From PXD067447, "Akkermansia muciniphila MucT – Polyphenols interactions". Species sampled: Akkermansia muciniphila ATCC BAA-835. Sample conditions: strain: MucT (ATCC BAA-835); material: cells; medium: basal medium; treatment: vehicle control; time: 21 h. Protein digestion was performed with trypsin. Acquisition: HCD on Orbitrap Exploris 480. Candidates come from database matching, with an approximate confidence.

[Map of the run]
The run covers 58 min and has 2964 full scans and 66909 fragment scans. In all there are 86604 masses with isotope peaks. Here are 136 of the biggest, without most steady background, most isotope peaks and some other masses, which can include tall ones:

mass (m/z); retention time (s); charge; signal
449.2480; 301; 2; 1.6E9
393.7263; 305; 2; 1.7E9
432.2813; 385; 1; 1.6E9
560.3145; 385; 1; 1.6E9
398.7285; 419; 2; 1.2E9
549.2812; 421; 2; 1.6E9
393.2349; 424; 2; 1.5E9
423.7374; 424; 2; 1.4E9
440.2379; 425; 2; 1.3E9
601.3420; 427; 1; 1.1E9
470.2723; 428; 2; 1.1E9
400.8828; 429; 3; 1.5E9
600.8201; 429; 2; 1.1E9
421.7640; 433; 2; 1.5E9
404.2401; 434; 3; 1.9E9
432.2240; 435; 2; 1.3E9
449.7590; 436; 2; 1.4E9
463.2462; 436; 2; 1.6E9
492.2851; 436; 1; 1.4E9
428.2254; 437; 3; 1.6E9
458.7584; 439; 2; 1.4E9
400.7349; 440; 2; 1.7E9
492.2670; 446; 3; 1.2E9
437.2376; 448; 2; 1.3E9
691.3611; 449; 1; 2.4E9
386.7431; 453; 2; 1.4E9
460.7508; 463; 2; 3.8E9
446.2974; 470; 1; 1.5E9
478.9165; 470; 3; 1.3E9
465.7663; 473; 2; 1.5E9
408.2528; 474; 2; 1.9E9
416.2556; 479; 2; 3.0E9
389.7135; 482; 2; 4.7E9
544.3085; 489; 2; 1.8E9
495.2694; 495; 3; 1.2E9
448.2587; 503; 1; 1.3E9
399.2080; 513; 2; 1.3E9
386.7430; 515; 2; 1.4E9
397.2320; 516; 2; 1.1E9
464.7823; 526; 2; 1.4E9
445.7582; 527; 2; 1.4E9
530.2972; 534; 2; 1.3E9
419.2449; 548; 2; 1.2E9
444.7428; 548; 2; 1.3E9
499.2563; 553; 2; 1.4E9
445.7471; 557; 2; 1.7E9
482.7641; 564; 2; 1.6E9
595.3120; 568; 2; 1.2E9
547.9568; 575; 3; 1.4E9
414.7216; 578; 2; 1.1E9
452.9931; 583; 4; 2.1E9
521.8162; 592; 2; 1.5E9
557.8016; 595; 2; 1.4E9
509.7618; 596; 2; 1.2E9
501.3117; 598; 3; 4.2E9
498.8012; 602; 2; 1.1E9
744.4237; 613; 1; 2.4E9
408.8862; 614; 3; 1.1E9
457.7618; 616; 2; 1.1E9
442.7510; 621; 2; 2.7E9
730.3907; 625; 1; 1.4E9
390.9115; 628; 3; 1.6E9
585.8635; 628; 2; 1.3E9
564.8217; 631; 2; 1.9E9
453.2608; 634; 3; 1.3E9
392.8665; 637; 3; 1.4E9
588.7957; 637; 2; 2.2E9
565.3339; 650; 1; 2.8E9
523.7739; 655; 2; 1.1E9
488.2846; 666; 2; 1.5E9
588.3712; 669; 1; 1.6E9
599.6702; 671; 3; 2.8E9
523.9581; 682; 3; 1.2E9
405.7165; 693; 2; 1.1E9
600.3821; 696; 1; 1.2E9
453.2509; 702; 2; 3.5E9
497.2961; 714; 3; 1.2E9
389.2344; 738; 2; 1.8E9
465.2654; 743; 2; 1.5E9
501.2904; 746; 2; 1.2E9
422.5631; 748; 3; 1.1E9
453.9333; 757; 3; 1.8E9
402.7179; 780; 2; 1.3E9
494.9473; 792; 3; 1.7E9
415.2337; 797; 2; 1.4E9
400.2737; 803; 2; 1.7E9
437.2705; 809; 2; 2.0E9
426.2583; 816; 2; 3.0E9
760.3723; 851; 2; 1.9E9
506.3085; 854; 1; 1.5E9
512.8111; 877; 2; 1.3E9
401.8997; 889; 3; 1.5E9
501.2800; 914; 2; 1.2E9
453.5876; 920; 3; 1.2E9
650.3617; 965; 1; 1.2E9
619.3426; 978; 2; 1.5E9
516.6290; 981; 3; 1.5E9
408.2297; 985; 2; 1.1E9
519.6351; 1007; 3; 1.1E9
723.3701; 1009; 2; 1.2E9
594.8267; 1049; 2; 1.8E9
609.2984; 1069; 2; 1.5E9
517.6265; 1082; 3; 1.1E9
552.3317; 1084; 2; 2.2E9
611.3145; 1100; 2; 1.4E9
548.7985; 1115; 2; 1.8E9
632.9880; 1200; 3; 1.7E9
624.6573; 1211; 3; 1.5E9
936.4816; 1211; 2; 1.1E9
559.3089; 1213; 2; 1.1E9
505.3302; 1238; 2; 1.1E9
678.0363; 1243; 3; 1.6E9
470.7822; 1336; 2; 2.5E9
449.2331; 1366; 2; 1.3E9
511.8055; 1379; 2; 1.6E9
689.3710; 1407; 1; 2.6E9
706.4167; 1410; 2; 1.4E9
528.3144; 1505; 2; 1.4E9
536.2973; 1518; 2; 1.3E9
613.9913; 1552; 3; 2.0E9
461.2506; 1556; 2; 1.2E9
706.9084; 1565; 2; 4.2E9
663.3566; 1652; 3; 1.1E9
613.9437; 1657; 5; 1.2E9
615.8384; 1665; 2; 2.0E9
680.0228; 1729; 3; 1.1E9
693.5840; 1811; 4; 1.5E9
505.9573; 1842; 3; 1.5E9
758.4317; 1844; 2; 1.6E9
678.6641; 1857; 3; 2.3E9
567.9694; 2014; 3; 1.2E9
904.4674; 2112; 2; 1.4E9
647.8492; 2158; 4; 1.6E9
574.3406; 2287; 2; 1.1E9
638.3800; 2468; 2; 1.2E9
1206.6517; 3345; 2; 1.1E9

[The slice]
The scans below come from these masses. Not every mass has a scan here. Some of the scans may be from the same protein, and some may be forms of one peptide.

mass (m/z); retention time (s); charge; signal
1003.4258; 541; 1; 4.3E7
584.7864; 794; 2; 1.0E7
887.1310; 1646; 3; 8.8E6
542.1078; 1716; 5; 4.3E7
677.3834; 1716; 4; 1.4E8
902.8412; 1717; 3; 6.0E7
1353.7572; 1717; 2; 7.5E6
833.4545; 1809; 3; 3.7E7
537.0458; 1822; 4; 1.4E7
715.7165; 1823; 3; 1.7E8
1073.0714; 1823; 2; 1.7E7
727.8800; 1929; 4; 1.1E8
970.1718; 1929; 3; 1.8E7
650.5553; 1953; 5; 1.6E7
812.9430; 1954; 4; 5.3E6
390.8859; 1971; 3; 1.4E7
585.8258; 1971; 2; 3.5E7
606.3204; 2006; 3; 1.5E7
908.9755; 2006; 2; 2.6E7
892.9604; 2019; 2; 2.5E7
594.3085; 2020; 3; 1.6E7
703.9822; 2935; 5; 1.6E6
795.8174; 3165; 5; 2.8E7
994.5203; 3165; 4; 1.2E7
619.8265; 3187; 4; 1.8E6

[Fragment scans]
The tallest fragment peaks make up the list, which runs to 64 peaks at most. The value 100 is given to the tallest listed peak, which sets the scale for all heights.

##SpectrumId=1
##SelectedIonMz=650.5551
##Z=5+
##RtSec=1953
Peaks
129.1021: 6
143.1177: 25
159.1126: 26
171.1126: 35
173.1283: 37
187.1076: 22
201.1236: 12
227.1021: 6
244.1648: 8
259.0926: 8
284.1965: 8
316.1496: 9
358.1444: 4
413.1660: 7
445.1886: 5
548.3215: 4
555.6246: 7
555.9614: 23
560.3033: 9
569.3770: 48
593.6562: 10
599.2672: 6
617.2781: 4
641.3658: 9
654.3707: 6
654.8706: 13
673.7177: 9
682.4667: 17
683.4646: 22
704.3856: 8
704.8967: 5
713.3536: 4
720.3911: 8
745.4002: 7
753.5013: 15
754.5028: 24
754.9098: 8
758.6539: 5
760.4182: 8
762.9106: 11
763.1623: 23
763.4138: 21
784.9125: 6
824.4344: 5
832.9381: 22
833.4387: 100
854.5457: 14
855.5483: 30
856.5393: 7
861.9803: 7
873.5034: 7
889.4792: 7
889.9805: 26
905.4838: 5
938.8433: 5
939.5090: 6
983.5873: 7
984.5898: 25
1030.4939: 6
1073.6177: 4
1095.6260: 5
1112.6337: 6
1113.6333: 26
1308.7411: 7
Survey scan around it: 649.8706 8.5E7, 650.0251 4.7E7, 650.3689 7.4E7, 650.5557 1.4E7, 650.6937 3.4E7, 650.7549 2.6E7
Interpretation: SIAYTFLYRDPAKTLTAAEVDAAHQRVLK
Certainty: strong, 90%
Other contenders: n/a
From: Phenylalanine--tRNA ligase beta subunit (pheT, B2UP38)
Peak identities:
| m/z | ion |
|---|---|
| 129.1021 | y1-18 |
| 173.1283 | a2 |
| 201.1236 | b2 |
| 244.1648 | a3 |
| 641.3658 | y18^3 |
| 673.7177 | y19^3 |
| 704.3856 | y13^2 |
| 754.9098 | y14^2 |
| 861.9803 | y16^2 |
| 938.8433 | y25^3 |
Likely co-fragmented peptide: SVEETALPLLAR, charge 2, m/z 649.87; its peaks: b2 187.1076, b3 316.1496, y5 569.3770, b6 617.2781, y7 753.5013, y8 854.5457, y9 983.5873, y10 1112.6337

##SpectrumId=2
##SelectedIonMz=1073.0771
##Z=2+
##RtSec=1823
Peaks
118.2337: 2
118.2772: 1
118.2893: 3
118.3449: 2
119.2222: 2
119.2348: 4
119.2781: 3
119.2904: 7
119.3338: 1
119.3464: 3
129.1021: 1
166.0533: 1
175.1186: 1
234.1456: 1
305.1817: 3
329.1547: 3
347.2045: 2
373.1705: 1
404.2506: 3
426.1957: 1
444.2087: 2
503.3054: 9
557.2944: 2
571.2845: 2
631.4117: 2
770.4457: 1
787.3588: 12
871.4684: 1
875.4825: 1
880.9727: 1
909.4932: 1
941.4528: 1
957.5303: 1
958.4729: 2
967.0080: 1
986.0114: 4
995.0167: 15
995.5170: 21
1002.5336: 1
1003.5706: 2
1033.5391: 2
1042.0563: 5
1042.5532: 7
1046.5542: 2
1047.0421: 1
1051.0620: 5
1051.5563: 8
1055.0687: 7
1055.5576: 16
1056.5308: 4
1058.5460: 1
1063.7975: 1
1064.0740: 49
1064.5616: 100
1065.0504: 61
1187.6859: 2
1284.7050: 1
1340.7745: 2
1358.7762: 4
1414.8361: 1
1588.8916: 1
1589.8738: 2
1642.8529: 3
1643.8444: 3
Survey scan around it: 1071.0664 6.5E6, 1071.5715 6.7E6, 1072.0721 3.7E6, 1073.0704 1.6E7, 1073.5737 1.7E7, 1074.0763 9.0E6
Interpretation: GRDIETDTLGILVSGDRTAR
Certainty: strong, 90%
Other contenders: n/a
From: Phenylalanine--tRNA ligase beta subunit (pheT, B2UP38)
Peak identities:
| m/z | ion |
|---|---|
| 175.1186 | y1 |
| 329.1547 | b3 |
| 347.2045 | y3 |
| 503.3054 | y4 |
| 571.2845 | b5 |
| 787.3588 | b7 |
| 986.0114 | b19^2 |
| 1064.5616 | precursor-17^2 |
| 1340.7745 | y13-18 |
| 1358.7762 | y13 |

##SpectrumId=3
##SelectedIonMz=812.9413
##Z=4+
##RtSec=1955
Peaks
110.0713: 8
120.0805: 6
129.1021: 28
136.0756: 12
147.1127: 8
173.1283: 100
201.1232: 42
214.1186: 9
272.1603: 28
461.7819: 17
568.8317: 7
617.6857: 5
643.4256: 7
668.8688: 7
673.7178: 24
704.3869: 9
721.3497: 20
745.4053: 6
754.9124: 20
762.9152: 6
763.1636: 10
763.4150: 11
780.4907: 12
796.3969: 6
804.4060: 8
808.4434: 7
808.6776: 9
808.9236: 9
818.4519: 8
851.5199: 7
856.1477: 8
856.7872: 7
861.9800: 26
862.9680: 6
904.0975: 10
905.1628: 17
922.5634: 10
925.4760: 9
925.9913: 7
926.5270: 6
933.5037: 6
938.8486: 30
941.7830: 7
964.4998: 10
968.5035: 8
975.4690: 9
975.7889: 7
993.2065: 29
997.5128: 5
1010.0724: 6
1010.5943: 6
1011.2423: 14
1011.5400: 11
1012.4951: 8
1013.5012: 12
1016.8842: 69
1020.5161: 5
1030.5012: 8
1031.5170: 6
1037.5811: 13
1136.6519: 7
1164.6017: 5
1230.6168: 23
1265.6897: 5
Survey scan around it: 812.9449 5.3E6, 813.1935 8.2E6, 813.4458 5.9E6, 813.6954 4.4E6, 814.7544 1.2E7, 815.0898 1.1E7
The same neutral mass as scan 1, at another charge and at about the same time. Shared peaks include that scan's b2, y13^2, y14^2, y16^2, y19^3 and y25^3.
Interpretation: SIAYTFLYRDPAKTLTAAEVDAAHQRVLK
Certainty: very strong, 99%
Other contenders: n/a
From: Phenylalanine--tRNA ligase beta subunit (pheT, B2UP38)
Peak identities:
| m/z | ion |
|---|---|
| 110.0713 | imm. H |
| 120.0805 | imm. F |
| 129.1021 | y1-18 |
| 136.0756 | imm. Y |
| 147.1127 | y1 |
| 173.1283 | a2 |
| 201.1232 | b2 |
| 272.1603 | b3 |
| 461.7819 | y8^2 |
| 568.8317 | y10^2 |
| 617.6857 | y17^3 |
| 643.4256 | y5 |
| 668.8688 | y12^2 |
| 673.7178 | y19^3 |
| 704.3869 | y13^2 |
| 754.9124 | y14^2 |
| 762.9152 | y27^4 |
| 763.1636 | y27^4 isotope |
| 763.4150 | y27^4 2nd isotope |
| 780.4907 | y6 |
| 808.4434 | precursor-18^4 |
| 808.6776 | precursor-17^4 |
| 808.9236 | precursor-17^4 isotope |
| 818.4519 | y22^3 |
| 851.5199 | y7 |
| 856.1477 | y23^3 |
| 861.9800 | y16^2 |
| 905.1628 | y24^3 |
| 922.5634 | y8 |
| 938.8486 | y25^3 |
| 993.2065 | y26^3 |
| 1010.0724 | y19^2 |
| 1016.8842 | y27^3 |
| 1037.5811 | y9 |
| 1136.6519 | y10 |
| 1230.6168 | b10 |
| 1265.6897 | y11 |

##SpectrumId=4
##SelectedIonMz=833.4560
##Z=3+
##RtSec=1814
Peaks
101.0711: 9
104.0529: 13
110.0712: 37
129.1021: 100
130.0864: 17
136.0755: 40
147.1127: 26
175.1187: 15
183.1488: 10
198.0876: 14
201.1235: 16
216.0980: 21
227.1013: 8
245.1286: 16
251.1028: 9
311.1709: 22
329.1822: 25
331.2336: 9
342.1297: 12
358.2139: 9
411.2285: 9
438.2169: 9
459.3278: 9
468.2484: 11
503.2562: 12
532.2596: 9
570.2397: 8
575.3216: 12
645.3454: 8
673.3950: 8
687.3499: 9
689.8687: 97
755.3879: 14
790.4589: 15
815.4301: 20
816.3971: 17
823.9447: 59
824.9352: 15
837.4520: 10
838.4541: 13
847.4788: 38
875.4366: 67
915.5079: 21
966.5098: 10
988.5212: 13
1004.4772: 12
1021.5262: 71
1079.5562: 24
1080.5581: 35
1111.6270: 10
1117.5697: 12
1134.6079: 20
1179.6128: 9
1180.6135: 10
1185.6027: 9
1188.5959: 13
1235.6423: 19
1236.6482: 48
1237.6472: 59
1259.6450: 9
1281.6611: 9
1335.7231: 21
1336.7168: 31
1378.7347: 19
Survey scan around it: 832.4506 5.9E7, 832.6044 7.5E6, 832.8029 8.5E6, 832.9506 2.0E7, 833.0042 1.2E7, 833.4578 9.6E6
Interpretation: KMQEILTAPVKAAELPQFPGSSR
Certainty: strong, 90%
Other contenders: n/a
From: Phenylalanine--tRNA ligase beta subunit (pheT, B2UP38)
Peak identities:
| m/z | ion |
|---|---|
| 101.0711 | imm. Q |
| 104.0529 | imm. M |
| 175.1187 | y1 |
| 245.1286 | y2-17 |
| 438.2169 | y8^2 |
| 503.2562 | y5 |
| 875.4366 | y8 |
| 915.5079 | b8 |
| 988.5212 | y9 |
| 1111.6270 | b10 |
| 1117.5697 | y10 |
| 1188.5959 | y11 |
| 1259.6450 | y12 |

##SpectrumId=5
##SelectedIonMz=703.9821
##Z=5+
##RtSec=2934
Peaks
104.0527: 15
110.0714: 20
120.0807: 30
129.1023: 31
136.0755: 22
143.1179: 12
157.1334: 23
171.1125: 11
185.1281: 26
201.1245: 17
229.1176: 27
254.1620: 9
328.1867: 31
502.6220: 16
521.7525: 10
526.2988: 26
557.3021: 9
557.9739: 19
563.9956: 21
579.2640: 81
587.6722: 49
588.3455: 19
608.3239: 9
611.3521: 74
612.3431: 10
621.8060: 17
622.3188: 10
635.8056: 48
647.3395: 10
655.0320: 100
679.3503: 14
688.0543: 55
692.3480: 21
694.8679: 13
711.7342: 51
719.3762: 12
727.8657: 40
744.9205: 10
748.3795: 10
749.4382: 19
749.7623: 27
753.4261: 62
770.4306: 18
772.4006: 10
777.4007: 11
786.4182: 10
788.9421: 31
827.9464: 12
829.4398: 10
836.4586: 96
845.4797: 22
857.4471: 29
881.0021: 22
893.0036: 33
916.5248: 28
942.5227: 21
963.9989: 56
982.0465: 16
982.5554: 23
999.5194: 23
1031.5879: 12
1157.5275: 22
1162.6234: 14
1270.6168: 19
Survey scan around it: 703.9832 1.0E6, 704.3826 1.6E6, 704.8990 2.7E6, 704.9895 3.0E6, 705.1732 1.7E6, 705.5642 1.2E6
Interpretation: PRPEQASFEDLLAVMAALAPGHRFTLTPARPR
Certainty: strong, 90%
Other contenders: n/a
From: Phenylalanine--tRNA ligase beta subunit (pheT, B2UP38)
Peak identities:
| m/z | ion |
|---|---|
| 104.0527 | imm. M |
| 110.0714 | imm. H |
| 120.0807 | imm. F |
| 143.1179 | int AV-28 |
| 157.1334 | int LA-28 |
| 171.1125 | int AV |
| 185.1281 | int LA |
| 201.1245 | int DL-28 |
| 229.1176 | int DL |
| 254.1620 | b2 |
| 502.6220 | y13^3 |
| 521.7525 | b9^2 |
| 526.2988 | y14^3 |
| 563.9956 | y15^3 |
| 579.2640 | b10^2 |
| 587.6722 | y16^3 |
| 608.3239 | b5 |
| 611.3521 | y17^3 |
| 635.8056 | b11^2 |
| 655.0320 | y18^3 |
| 679.3503 | b6 |
| 688.0543 | y19^3 |
| 692.3480 | b12^2 |
| 711.7342 | y20^3 |
| 727.8657 | b13^2 |
| 744.9205 | y13-17^2 |
| 748.3795 | b7-18 |
| 749.4382 | y21^3 |
| 753.4261 | y13^2 |
| 777.4007 | b14^2 |
| 788.9421 | y14^2 |
| 845.4797 | y15^2 |
| 881.0021 | y16^2 |
| 916.5248 | y17^2 |
| 982.0465 | y18^2 |
| 982.5554 | y18^2 isotope |
| 1031.5879 | y19^2 |
| 1157.5275 | b10 |
| 1270.6168 | b11 |

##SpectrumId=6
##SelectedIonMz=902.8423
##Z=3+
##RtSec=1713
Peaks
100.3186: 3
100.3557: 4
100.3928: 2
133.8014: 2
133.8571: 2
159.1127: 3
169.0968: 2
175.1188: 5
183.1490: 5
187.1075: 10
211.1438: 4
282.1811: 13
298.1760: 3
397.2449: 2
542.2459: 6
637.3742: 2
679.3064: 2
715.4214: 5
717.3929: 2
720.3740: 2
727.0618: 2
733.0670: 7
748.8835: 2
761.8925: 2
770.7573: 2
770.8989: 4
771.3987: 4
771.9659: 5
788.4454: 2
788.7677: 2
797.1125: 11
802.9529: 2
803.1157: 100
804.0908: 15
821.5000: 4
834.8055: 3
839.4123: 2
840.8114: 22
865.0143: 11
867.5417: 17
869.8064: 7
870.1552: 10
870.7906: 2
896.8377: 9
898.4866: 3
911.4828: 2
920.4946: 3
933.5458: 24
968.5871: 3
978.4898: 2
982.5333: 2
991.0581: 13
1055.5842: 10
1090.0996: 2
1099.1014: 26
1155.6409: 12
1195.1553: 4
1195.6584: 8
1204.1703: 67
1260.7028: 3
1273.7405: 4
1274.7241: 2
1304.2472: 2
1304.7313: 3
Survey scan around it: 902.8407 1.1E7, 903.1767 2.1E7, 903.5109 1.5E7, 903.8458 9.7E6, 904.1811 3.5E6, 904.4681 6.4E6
Interpretation: VSLPLSEDHSVLRPAHTPGLIAAAVR
Certainty: very strong, 99%
Other contenders: n/a
From: Phenylalanine--tRNA ligase beta subunit (pheT, B2UP38)
Peak identities:
| m/z | ion |
|---|---|
| 159.1127 | a2 |
| 169.0968 | b2-18 |
| 175.1188 | y1 |
| 183.1490 | int LP-28 |
| 187.1075 | b2 |
| 211.1438 | int LP |
| 282.1811 | b3-18 |
| 298.1760 | int SLP |
| 397.2449 | b4 |
| 542.2459 | int PLSED |
| 637.3742 | y13^2 |
| 679.3064 | int PLSEDH |
| 715.4214 | y14^2 |
| 717.3929 | b13^2 |
| 771.9659 | y15^2 |
| 803.1157 | y23^3 |
| 821.5000 | y16^2 |
| 840.8114 | y24^3 |
| 865.0143 | y17^2 |
| 867.5417 | y9 |
| 896.8377 | precursor-18^3 |
| 911.4828 | b17-18^2 |
| 920.4946 | b17^2 |
| 933.5458 | y18^2 |
| 968.5871 | y10 |
| 978.4898 | b9 |
| 982.5333 | y19-17^2 |
| 991.0581 | y19^2 |
| 1055.5842 | y20^2 |
| 1090.0996 | y21-18^2 |
| 1099.1014 | y21^2 |
| 1155.6409 | y22^2 |
| 1195.1553 | y23-18^2 |
| 1195.6584 | y23-17^2 |
| 1204.1703 | y23^2 |
| 1260.7028 | y24^2 |
| 1273.7405 | y13 |

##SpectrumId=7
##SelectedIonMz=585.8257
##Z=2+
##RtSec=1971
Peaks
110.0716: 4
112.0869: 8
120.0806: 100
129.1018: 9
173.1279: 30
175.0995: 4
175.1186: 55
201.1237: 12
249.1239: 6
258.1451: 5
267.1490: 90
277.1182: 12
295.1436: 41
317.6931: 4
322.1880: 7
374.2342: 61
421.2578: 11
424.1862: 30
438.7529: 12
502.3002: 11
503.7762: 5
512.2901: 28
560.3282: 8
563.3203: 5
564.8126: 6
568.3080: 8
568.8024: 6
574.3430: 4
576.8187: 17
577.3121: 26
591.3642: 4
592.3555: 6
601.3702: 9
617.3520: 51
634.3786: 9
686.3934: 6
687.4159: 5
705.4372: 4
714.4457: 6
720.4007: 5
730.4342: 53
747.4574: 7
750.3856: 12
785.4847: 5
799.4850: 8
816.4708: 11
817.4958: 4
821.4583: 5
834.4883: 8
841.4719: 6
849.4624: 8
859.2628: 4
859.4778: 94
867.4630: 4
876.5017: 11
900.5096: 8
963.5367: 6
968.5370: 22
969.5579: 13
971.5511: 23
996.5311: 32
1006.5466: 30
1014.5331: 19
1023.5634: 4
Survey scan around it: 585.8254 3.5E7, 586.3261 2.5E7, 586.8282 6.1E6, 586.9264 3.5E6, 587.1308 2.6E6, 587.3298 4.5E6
Interpretation: FFELGRVFR
Certainty: very strong, 99%
Other contenders: n/a
From: Phenylalanine--tRNA ligase beta subunit (pheT, B2UP38)
Peak identities:
| m/z | ion |
|---|---|
| 112.0869 | imm. R-17 |
| 120.0806 | imm. F |
| 175.1186 | y1 |
| 249.1239 | int FE-28 |
| 267.1490 | a2 |
| 277.1182 | int FE |
| 295.1436 | b2 |
| 317.6931 | y5^2 |
| 322.1880 | y2 |
| 374.2342 | y6^2 |
| 421.2578 | y3 |
| 424.1862 | b3 |
| 438.7529 | y7^2 |
| 503.7762 | y8-17^2 |
| 512.2901 | y8^2 |
| 560.3282 | y4-17 |
| 576.8187 | precursor-18^2 |
| 577.3121 | precursor-17^2 |
| 617.3520 | y5-17 |
| 634.3786 | y5 |
| 730.4342 | y6-17 |
| 747.4574 | y6 |
| 750.3856 | b6 |
| 849.4624 | b7 |
| 859.4778 | y7-17 |
| 876.5017 | y7 |
| 968.5370 | a8 |
| 996.5311 | b8 |
| 1006.5466 | y8-17 |
| 1023.5634 | y8 |
Likely co-fragmented peptide: SIADALVGLGQK, charge 2, m/z 586.34; its peaks: b2 201.1237, y5 502.3002, y6 601.3702, y7 714.4457, y8 785.4847, y9 900.5096, y10 971.5511

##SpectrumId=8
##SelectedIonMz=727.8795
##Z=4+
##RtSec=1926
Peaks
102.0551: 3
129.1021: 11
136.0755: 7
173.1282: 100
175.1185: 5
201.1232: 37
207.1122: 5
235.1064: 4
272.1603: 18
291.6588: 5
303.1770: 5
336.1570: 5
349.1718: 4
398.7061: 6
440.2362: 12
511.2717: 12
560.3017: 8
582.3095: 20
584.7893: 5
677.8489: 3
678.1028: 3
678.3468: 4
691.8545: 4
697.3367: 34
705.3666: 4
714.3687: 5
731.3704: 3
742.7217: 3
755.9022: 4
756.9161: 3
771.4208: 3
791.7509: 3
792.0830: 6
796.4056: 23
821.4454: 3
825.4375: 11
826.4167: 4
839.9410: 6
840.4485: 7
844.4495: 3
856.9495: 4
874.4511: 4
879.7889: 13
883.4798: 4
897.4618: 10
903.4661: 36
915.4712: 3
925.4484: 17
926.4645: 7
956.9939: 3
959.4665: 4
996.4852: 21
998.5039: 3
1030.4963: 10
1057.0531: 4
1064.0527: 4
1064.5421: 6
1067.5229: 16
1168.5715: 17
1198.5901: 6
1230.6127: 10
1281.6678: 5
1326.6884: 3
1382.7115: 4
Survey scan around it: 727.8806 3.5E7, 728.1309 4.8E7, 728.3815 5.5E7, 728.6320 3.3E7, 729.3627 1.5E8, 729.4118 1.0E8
Relative to scan 3, this peptide measures about 340.25 Da lighter. Recurring here: that scan's b2, b3 and b10. Shifted by that mass, divided by the ion's charge: that scan's y5 to 303.1770 (y2 here), y6 to 440.2362 (y3 here), y7 to 511.2717 (y4 here), y8 to 582.3095 (y5 here), y8^2 to 291.6588 (y5^2 here).
Interpretation: SIAYTFLYRDPAKTLTAAEVDAAHQR
Certainty: very strong, 99%
Other contenders: n/a
From: Phenylalanine--tRNA ligase beta subunit (pheT, B2UP38)
Peak identities:
| m/z | ion |
|---|---|
| 102.0551 | imm. E |
| 136.0755 | imm. Y |
| 173.1282 | a2 |
| 175.1185 | y1 |
| 201.1232 | b2 |
| 207.1122 | int AY-28 |
| 235.1064 | int AY |
| 272.1603 | b3 |
| 291.6588 | y5^2 |
| 303.1770 | y2 |
| 336.1570 | int AYT |
| 349.1718 | y6^2 |
| 398.7061 | y7^2 |
| 440.2362 | y3 |
| 511.2717 | y4 |
| 560.3017 | y16^3 |
| 582.3095 | y5 |
| 584.7893 | y11^2 |
| 677.8489 | y24^4 |
| 678.1028 | y24^4 isotope |
| 691.8545 | y13^2 |
| 697.3367 | y6 |
| 742.7217 | y20^3 |
| 755.9022 | y14^2 |
| 791.7509 | y21^3 |
| 792.0830 | y21^3 isotope |
| 796.4056 | y7 |
| 825.4375 | y22^3 |
| 839.9410 | y16^2 |
| 840.4485 | y16^2 isotope |
| 879.7889 | y23^3 |
| 897.4618 | y17^2 |
| 903.4661 | y24^3 |
| 925.4484 | y8 |
| 996.4852 | y9 |
| 1057.0531 | b19^2 |
| 1067.5229 | y10 |
| 1168.5715 | y11 |
| 1230.6127 | b10 |
| 1382.7115 | y13 |

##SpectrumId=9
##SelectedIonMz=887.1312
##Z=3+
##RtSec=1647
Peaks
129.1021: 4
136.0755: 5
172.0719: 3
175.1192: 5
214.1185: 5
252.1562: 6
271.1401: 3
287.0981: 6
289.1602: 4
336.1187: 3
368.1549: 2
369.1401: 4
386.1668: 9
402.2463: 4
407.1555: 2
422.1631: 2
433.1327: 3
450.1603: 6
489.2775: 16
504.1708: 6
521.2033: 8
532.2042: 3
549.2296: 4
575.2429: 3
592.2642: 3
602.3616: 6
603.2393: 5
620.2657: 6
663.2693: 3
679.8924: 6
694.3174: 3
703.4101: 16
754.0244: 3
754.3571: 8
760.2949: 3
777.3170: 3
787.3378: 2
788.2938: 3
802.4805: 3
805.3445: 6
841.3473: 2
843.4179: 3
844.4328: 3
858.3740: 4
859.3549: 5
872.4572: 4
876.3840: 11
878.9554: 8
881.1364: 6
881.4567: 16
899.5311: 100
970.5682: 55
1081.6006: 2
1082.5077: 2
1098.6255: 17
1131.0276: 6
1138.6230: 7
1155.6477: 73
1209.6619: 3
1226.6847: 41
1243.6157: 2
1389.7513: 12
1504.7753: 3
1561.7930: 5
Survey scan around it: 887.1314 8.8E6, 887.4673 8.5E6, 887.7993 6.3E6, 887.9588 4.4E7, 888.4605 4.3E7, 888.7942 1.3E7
Interpretation: NTGGGKGRDIETDTLGILVSGDRTAR
Certainty: weak, 60%
Other contenders: n/a
From: Phenylalanine--tRNA ligase beta subunit (pheT, B2UP38), if the peptide is right
Peak identities:
| m/z | ion |
|---|---|
| 175.1192 | y1 |
| 252.1562 | y4^2 |
| 679.8924 | y13^2 |
| 843.4179 | b9 |
| 844.4328 | y8-17 |
| 881.1364 | precursor-18^3 |
| 881.4567 | precursor-17^3 |
Likely co-fragmented peptide: VNGDYAGQAPVTLSLNR, charge 2, m/z 887.96; its peaks: b2 214.1185, b3 271.1401, y2 289.1602, b4 386.1668, y3 402.2463, y4 489.2775, b5 549.2296, y5 602.3616, b6 620.2657, y6 703.4101, y7 802.4805, b8 805.3445, b9 876.3840, y8 899.5311, y9 970.5682, y10 1098.6255, y11 1155.6477, y12 1226.6847, y13 1389.7513, y14 1504.7753, y15 1561.7930

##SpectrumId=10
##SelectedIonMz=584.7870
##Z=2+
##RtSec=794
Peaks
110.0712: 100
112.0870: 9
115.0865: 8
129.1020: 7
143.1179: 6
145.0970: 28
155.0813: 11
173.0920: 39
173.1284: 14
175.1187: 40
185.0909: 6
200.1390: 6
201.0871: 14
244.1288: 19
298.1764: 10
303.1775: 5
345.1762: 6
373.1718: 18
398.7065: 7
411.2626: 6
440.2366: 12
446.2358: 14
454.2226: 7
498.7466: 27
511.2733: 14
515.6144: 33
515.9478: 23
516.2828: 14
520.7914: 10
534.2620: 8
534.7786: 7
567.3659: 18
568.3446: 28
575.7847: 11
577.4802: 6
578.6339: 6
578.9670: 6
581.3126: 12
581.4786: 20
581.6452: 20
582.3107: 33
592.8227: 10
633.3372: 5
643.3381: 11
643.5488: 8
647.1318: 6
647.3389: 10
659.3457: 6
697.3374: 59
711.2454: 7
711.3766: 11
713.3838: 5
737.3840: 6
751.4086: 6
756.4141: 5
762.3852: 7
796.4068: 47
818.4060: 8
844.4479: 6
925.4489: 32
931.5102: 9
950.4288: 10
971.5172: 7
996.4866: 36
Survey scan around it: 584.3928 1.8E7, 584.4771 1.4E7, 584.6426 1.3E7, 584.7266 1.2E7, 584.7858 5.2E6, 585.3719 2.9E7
Against scan 8, the neutral mass is about 1739.93 Da lighter. Shared peaks include that scan's y3, y4, y5, y6, y7, y7^2, y8 and y9.
Interpretation: TAAEVDAAHQR
Certainty: very strong, 99%
Other contenders: n/a
From: Phenylalanine--tRNA ligase beta subunit (pheT, B2UP38)
Peak identities:
| m/z | ion |
|---|---|
| 110.0712 | imm. H |
| 112.0870 | imm. R-17 |
| 145.0970 | a2 |
| 155.0813 | b2-18 |
| 173.0920 | b2 |
| 175.1187 | y1 |
| 201.0871 | int AE |
| 244.1288 | b3 |
| 303.1775 | y2 |
| 345.1762 | a4 |
| 373.1718 | b4 |
| 398.7065 | y7^2 |
| 440.2366 | y3 |
| 498.7466 | y9^2 |
| 511.2733 | y4 |
| 534.2620 | y10^2 |
| 575.7847 | precursor-18^2 |
| 582.3107 | y5 |
| 697.3374 | y6 |
| 796.4068 | y7 |
| 925.4489 | y8 |
| 996.4866 | y9 |

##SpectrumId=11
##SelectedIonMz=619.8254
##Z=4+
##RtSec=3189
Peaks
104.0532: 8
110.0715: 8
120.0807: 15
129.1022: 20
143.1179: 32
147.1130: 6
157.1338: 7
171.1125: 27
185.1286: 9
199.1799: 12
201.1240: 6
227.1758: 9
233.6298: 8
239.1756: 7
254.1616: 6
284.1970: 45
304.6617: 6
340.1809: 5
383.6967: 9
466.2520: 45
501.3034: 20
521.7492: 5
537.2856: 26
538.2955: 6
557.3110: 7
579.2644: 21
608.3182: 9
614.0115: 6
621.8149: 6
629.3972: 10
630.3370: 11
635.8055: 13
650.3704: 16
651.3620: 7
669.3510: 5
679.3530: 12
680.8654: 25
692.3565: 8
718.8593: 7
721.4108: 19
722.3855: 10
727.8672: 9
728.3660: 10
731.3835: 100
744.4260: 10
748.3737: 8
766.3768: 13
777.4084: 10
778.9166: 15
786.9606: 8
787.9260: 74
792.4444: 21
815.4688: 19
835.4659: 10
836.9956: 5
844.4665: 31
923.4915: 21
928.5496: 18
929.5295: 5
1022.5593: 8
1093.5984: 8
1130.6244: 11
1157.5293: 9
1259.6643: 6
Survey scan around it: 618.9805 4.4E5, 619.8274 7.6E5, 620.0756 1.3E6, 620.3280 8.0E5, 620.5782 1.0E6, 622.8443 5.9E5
Compared with scan 5, the neutral mass is about 1039.60 Da lighter. Recurring here: scan 5's b6, b9^2, b10, b10^2, b11^2, b12^2, b13^2 and b14^2. Shifted by that mass, divided by the ion's charge: scan 5's y13^2 to 233.6298 (y4^2 here).
Interpretation: PRPEQASFEDLLAVMAALAPGHR
Certainty: very strong, 99%
Other contenders: n/a
From: Phenylalanine--tRNA ligase beta subunit (pheT, B2UP38)
Peak identities:
| m/z | ion |
|---|---|
| 104.0532 | imm. M |
| 110.0715 | imm. H |
| 120.0807 | imm. F |
| 233.6298 | y4^2 |
| 254.1616 | b2 |
| 284.1970 | int LAV |
| 304.6617 | b5^2 |
| 340.1809 | b6^2 |
| 383.6967 | b7^2 |
| 466.2520 | y4 |
| 521.7492 | b9^2 |
| 537.2856 | y5 |
| 579.2644 | b10^2 |
| 608.3182 | b5 |
| 635.8055 | b11^2 |
| 650.3704 | y6 |
| 651.3620 | a6 |
| 679.3530 | b6 |
| 692.3565 | b12^2 |
| 718.8593 | b13-18^2 |
| 721.4108 | y7 |
| 727.8672 | b13^2 |
| 728.3660 | b13^2 isotope |
| 748.3737 | b7-18 |
| 766.3768 | b7 |
| 777.4084 | b14^2 |
| 792.4444 | y8 |
| 923.4915 | y9 |
| 1022.5593 | y10 |
| 1093.5984 | y11 |
| 1157.5293 | b10 |

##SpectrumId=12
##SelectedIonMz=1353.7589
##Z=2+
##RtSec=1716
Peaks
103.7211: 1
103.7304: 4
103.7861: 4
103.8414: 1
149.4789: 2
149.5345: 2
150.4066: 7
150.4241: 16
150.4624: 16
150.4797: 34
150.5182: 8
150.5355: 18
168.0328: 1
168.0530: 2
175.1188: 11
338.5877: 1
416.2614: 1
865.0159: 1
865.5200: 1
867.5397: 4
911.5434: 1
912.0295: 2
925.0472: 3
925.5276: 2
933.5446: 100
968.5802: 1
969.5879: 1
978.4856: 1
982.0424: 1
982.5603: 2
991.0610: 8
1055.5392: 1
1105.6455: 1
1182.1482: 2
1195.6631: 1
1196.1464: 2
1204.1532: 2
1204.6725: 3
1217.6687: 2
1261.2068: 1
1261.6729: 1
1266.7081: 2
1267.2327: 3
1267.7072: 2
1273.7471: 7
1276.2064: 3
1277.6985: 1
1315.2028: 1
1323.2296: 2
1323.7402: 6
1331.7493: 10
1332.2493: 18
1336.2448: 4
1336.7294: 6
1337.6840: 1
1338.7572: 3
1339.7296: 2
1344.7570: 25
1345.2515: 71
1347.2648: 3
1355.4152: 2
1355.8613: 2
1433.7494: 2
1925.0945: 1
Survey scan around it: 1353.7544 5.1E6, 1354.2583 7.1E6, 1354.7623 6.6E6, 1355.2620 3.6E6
Same neutral mass as scan 6, at another charge and at about the same time. The peaks in common include scan 6's y1, y9, y10, y13, y17^2, y18^2, y19^2 and y23^2.
Interpretation: VSLPLSEDHSVLRPAHTPGLIAAAVR
Certainty: strong, 90%
Other contenders: n/a
From: Phenylalanine--tRNA ligase beta subunit (pheT, B2UP38)
Peak identities:
| m/z | ion |
|---|---|
| 175.1188 | y1 |
| 416.2614 | y4 |
| 865.0159 | y17^2 |
| 865.5200 | y17^2 isotope |
| 867.5397 | y9 |
| 925.0472 | y18-17^2 |
| 933.5446 | y18^2 |
| 968.5802 | y10 |
| 969.5879 | y10 isotope |
| 978.4856 | b9 |
| 982.0424 | y19-18^2 |
| 982.5603 | y19-17^2 |
| 991.0610 | y19^2 |
| 1105.6455 | y11 |
| 1195.6631 | y23-17^2 |
| 1204.1532 | y23^2 |
| 1266.7081 | b25^2 |
| 1273.7471 | y13 |
| 1277.6985 | b12 |
| 1344.7570 | precursor-18^2 |
| 1345.2515 | precursor-17^2 |
| 1433.7494 | b13 |

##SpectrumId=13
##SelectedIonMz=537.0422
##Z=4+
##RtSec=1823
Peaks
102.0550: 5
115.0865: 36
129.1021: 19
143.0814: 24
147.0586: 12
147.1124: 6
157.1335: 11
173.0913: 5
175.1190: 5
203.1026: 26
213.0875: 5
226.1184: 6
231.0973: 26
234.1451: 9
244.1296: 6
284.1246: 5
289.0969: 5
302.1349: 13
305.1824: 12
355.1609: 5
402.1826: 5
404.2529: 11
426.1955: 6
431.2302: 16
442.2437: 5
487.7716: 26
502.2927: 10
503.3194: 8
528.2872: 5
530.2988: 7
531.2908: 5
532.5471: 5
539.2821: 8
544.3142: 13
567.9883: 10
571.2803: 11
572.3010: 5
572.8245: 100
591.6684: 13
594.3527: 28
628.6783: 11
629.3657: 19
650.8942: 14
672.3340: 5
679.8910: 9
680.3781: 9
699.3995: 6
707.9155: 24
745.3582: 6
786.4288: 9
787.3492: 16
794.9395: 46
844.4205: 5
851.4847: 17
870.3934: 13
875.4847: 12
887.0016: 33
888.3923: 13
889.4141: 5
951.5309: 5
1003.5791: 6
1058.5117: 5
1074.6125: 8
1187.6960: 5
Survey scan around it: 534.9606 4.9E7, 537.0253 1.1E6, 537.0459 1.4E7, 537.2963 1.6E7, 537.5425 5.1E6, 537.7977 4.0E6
Interpretation: GRDIETDTLGILVSGDRTAR
Certainty: strong, 90%
Other contenders: n/a
From: Phenylalanine--tRNA ligase beta subunit (pheT, B2UP38)
Peak identities:
| m/z | ion |
|---|---|
| 102.0550 | imm. E |
| 175.1190 | y1 |
| 226.1184 | int VSG-18 |
| 244.1296 | int VSG |
| 431.2302 | y8^2 |
| 442.2437 | b4 |
| 487.7716 | y9^2 |
| 544.3142 | y10^2 |
| 571.2803 | b5 |
| 572.8245 | y11^2 |
| 629.3657 | y12^2 |
| 672.3340 | b6 |
| 679.8910 | y13^2 |
| 745.3582 | y7-17 |
| 844.4205 | y8-17 |
| 870.3934 | b8-18 |
| 1058.5117 | b10 |

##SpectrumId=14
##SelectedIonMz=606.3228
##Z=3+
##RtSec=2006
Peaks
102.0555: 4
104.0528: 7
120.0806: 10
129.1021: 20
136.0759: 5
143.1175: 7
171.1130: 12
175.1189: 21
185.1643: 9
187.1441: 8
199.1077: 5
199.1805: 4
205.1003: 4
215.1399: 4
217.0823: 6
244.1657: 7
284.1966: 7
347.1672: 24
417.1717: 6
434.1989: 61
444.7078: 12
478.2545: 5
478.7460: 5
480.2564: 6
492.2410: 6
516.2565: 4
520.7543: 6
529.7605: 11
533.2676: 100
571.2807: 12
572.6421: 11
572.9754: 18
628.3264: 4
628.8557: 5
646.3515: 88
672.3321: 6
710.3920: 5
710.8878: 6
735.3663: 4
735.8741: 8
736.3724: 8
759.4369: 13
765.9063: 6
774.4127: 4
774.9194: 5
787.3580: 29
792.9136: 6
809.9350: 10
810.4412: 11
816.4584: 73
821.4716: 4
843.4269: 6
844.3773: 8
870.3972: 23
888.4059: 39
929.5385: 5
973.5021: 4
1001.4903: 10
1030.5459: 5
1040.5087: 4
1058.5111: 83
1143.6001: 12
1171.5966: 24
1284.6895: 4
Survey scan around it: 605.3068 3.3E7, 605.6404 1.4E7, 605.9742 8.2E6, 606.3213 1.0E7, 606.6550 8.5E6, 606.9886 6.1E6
Compared with scan 2, the neutral mass is about 328.19 Da lighter. The peaks in common include that scan's b5, b7 and y1.
Interpretation: GRDIETDTLGILVSGDR
Certainty: strong, 90%
Other contenders: n/a
From: Phenylalanine--tRNA ligase beta subunit (pheT, B2UP38)
Peak identities:
| m/z | ion |
|---|---|
| 102.0555 | imm. E |
| 143.1175 | int LG-28 |
| 171.1130 | int LG |
| 175.1189 | y1 |
| 187.1441 | int TL-28 |
| 215.1399 | int TL |
| 217.0823 | int TD |
| 284.1966 | int LGI |
| 347.1672 | y3 |
| 417.1717 | y4-17 |
| 434.1989 | y4 |
| 444.7078 | b8^2 |
| 492.2410 | b9-18^2 |
| 520.7543 | b10-18^2 |
| 529.7605 | b10^2 |
| 533.2676 | y5 |
| 571.2807 | b5 |
| 646.3515 | y6 |
| 672.3321 | b6 |
| 759.4369 | y7 |
| 787.3580 | b7 |
| 816.4584 | y8 |
| 870.3972 | b8-18 |
| 888.4059 | b8 |
| 929.5385 | y9 |
| 1001.4903 | b9 |
| 1040.5087 | b10-18 |
| 1058.5111 | b10 |
| 1143.6001 | a11 |
| 1171.5966 | b11 |
| 1284.6895 | b12 |

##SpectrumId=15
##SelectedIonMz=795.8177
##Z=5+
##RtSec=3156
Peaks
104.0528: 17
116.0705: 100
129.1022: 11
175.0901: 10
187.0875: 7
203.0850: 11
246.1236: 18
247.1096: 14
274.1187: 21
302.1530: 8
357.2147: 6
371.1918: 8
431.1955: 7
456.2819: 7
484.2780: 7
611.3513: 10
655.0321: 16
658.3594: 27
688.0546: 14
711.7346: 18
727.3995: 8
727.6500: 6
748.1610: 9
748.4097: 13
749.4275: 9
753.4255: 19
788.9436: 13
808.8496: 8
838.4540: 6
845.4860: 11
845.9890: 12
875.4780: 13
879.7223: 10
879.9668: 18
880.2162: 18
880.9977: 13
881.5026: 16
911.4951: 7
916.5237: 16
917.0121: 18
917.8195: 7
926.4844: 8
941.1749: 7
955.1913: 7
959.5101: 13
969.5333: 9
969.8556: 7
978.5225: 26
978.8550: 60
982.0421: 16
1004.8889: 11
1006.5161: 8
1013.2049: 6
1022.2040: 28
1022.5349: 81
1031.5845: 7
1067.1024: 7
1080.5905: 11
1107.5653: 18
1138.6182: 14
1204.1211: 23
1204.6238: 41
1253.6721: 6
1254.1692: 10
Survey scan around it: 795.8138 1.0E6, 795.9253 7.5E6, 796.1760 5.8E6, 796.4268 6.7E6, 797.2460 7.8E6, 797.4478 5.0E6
Against scan 5, this peptide measures about 459.18 Da heavier. The peaks in common include that scan's y17^2, y17^3, y18^2, y18^3, y19^2, y19^3, y20^3 and y21^3. Shifted by that mass, divided by the ion's charge: scan 5's b10^2 to 808.8496 (b14^2 here).
Interpretation: SWADPRPEQASFEDLLAVMAALAPGHRFTLTPARPR
Certainty: strong, 90%
Other contenders: n/a
From: Phenylalanine--tRNA ligase beta subunit (pheT, B2UP38)
Peak identities:
| m/z | ion |
|---|---|
| 104.0528 | imm. M |
| 246.1236 | a2 |
| 274.1187 | b2 |
| 302.1530 | int AVM |
| 611.3513 | y17^3 |
| 655.0321 | y18^3 |
| 688.0546 | y19^3 |
| 711.7346 | y20^3 |
| 749.4275 | y21^3 |
| 753.4255 | y13^2 |
| 788.9436 | y14^2 |
| 808.8496 | b14^2 |
| 845.4860 | y15^2 |
| 845.9890 | y15^2 isotope |
| 880.9977 | y16^2 |
| 881.5026 | y16^2 isotope |
| 916.5237 | y17^2 |
| 982.0421 | y18^2 |
| 1031.5845 | y19^2 |
| 1067.1024 | y20^2 |

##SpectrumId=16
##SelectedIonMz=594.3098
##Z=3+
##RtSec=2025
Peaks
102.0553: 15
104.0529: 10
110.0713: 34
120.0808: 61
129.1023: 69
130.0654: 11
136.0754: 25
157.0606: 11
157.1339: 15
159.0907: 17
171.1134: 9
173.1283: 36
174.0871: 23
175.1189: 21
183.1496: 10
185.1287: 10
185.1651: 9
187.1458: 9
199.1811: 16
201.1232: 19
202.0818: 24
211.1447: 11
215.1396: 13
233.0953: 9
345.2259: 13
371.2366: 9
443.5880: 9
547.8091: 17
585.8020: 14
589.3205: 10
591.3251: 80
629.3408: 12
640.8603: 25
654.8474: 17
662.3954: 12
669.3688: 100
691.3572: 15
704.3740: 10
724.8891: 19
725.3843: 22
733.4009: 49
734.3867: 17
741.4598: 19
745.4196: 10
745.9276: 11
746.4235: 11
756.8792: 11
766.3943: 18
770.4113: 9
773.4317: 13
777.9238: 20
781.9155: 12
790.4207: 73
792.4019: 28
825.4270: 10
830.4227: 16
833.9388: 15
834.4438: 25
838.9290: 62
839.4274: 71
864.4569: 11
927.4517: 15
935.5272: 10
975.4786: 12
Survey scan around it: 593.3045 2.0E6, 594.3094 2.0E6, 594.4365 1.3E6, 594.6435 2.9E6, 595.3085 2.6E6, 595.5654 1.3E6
Interpretation: NSNQGVSGLRFFELGR
Certainty: very strong, 99%
Other contenders: n/a
From: Phenylalanine--tRNA ligase beta subunit (pheT, B2UP38)
Peak identities:
| m/z | ion |
|---|---|
| 102.0553 | imm. E |
| 120.0808 | imm. F |
| 174.0871 | a2 |
| 175.1189 | y1 |
| 202.0818 | b2 |
| 345.2259 | y3 |
| 547.8091 | y9^2 |
| 591.3251 | y10^2 |
| 640.8603 | y11^2 |
| 669.3688 | y12^2 |
| 724.8891 | y13-17^2 |
| 725.3843 | y13-17^2 isotope |
| 733.4009 | y13^2 |
| 766.3943 | b14-18^2 |
| 781.9155 | y14-17^2 |
| 790.4207 | y14^2 |
| 825.4270 | y15-17^2 |
| 833.9388 | y15^2 |
| 834.4438 | y15^2 isotope |

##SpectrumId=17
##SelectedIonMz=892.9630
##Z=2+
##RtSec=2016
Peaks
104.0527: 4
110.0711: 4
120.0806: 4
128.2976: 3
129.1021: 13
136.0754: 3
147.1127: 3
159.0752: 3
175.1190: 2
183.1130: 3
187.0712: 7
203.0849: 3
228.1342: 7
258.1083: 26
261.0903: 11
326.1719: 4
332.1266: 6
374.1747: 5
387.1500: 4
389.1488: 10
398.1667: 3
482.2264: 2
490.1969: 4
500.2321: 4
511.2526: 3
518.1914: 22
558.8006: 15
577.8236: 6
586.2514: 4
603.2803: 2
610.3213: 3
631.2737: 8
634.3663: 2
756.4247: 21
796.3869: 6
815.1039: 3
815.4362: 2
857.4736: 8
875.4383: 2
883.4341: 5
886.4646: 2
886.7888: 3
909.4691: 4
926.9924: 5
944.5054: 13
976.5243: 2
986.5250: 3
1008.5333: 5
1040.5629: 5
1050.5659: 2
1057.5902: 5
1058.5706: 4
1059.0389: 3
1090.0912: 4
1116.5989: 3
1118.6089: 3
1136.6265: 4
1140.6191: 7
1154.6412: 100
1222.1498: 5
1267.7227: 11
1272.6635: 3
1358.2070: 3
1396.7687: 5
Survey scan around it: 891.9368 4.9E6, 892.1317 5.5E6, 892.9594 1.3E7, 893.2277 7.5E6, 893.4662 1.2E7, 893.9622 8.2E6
Interpretation: DAAMELPLSTPNADIVK
Certainty: very strong, 99%
Other contenders: n/a
From: Phenylalanine--tRNA ligase beta subunit (pheT, B2UP38)
Peak identities:
| m/z | ion |
|---|---|
| 104.0527 | imm. M |
| 129.1021 | y1-18 |
| 147.1127 | y1 |
| 159.0752 | a2 |
| 187.0712 | b2 |
| 203.0849 | int AM |
| 258.1083 | b3 |
| 261.0903 | int ME |
| 332.1266 | int AME |
| 374.1747 | int MEL |
| 389.1488 | b4 |
| 398.1667 | int PNAD |
| 490.1969 | a5 |
| 511.2526 | int PNADI |
| 518.1914 | b5 |
| 577.8236 | y11^2 |
| 603.2803 | a6 |
| 610.3213 | int PLSTPN |
| 631.2737 | b6 |
| 634.3663 | y12^2 |
| 756.4247 | y7 |
| 857.4736 | y8 |
| 944.5054 | y9 |
| 1040.5629 | y10-17 |
| 1057.5902 | y10 |
| 1136.6265 | y11-18 |
| 1154.6412 | y11 |
| 1267.7227 | y12 |
| 1396.7687 | y13 |

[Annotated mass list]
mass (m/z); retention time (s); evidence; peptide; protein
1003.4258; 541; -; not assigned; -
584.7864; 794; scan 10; TAAEVDAAHQR; pheT
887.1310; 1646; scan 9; NTGGGKGRDIETDTLGILVSGDRTAR (uncertain); pheT, if the peptide is right
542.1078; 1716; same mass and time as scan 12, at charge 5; VSLPLSEDHSVLRPAHTPGLIAAAVR; pheT
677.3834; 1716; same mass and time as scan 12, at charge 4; VSLPLSEDHSVLRPAHTPGLIAAAVR; pheT
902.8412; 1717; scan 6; VSLPLSEDHSVLRPAHTPGLIAAAVR; pheT
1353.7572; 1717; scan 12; VSLPLSEDHSVLRPAHTPGLIAAAVR; pheT
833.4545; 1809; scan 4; KMQEILTAPVKAAELPQFPGSSR; pheT
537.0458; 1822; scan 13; GRDIETDTLGILVSGDRTAR; pheT
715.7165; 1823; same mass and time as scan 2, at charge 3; GRDIETDTLGILVSGDRTAR; pheT
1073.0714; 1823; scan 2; GRDIETDTLGILVSGDRTAR; pheT
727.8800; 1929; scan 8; SIAYTFLYRDPAKTLTAAEVDAAHQR; pheT
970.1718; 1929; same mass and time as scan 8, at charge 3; SIAYTFLYRDPAKTLTAAEVDAAHQR; pheT
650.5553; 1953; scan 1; SIAYTFLYRDPAKTLTAAEVDAAHQRVLK; pheT
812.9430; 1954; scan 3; SIAYTFLYRDPAKTLTAAEVDAAHQRVLK; pheT
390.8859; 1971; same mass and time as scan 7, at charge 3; FFELGRVFR; pheT
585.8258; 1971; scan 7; FFELGRVFR; pheT
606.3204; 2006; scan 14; GRDIETDTLGILVSGDR; pheT
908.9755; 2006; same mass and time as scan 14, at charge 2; GRDIETDTLGILVSGDR; pheT
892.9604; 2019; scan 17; DAAMELPLSTPNADIVK; pheT
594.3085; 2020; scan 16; NSNQGVSGLRFFELGR; pheT
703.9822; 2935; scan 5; PRPEQASFEDLLAVMAALAPGHRFTLTPARPR; pheT
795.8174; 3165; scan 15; SWADPRPEQASFEDLLAVMAALAPGHRFTLTPARPR; pheT
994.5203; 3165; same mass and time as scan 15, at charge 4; SWADPRPEQASFEDLLAVMAALAPGHRFTLTPARPR; pheT
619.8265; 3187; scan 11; PRPEQASFEDLLAVMAALAPGHR; pheT

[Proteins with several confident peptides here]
- Scans 1, 2, 3, 4, 5, 6, 7, 8, 10, 11, 12, 13, 14, 15, 16 and 17: 13 peptides of Phenylalanine--tRNA ligase beta subunit (pheT, B2UP38). These scans cover residues 576-620, 627-682, 727-766 and 799-827 of its 839 residues. Scan 9 may belong here too.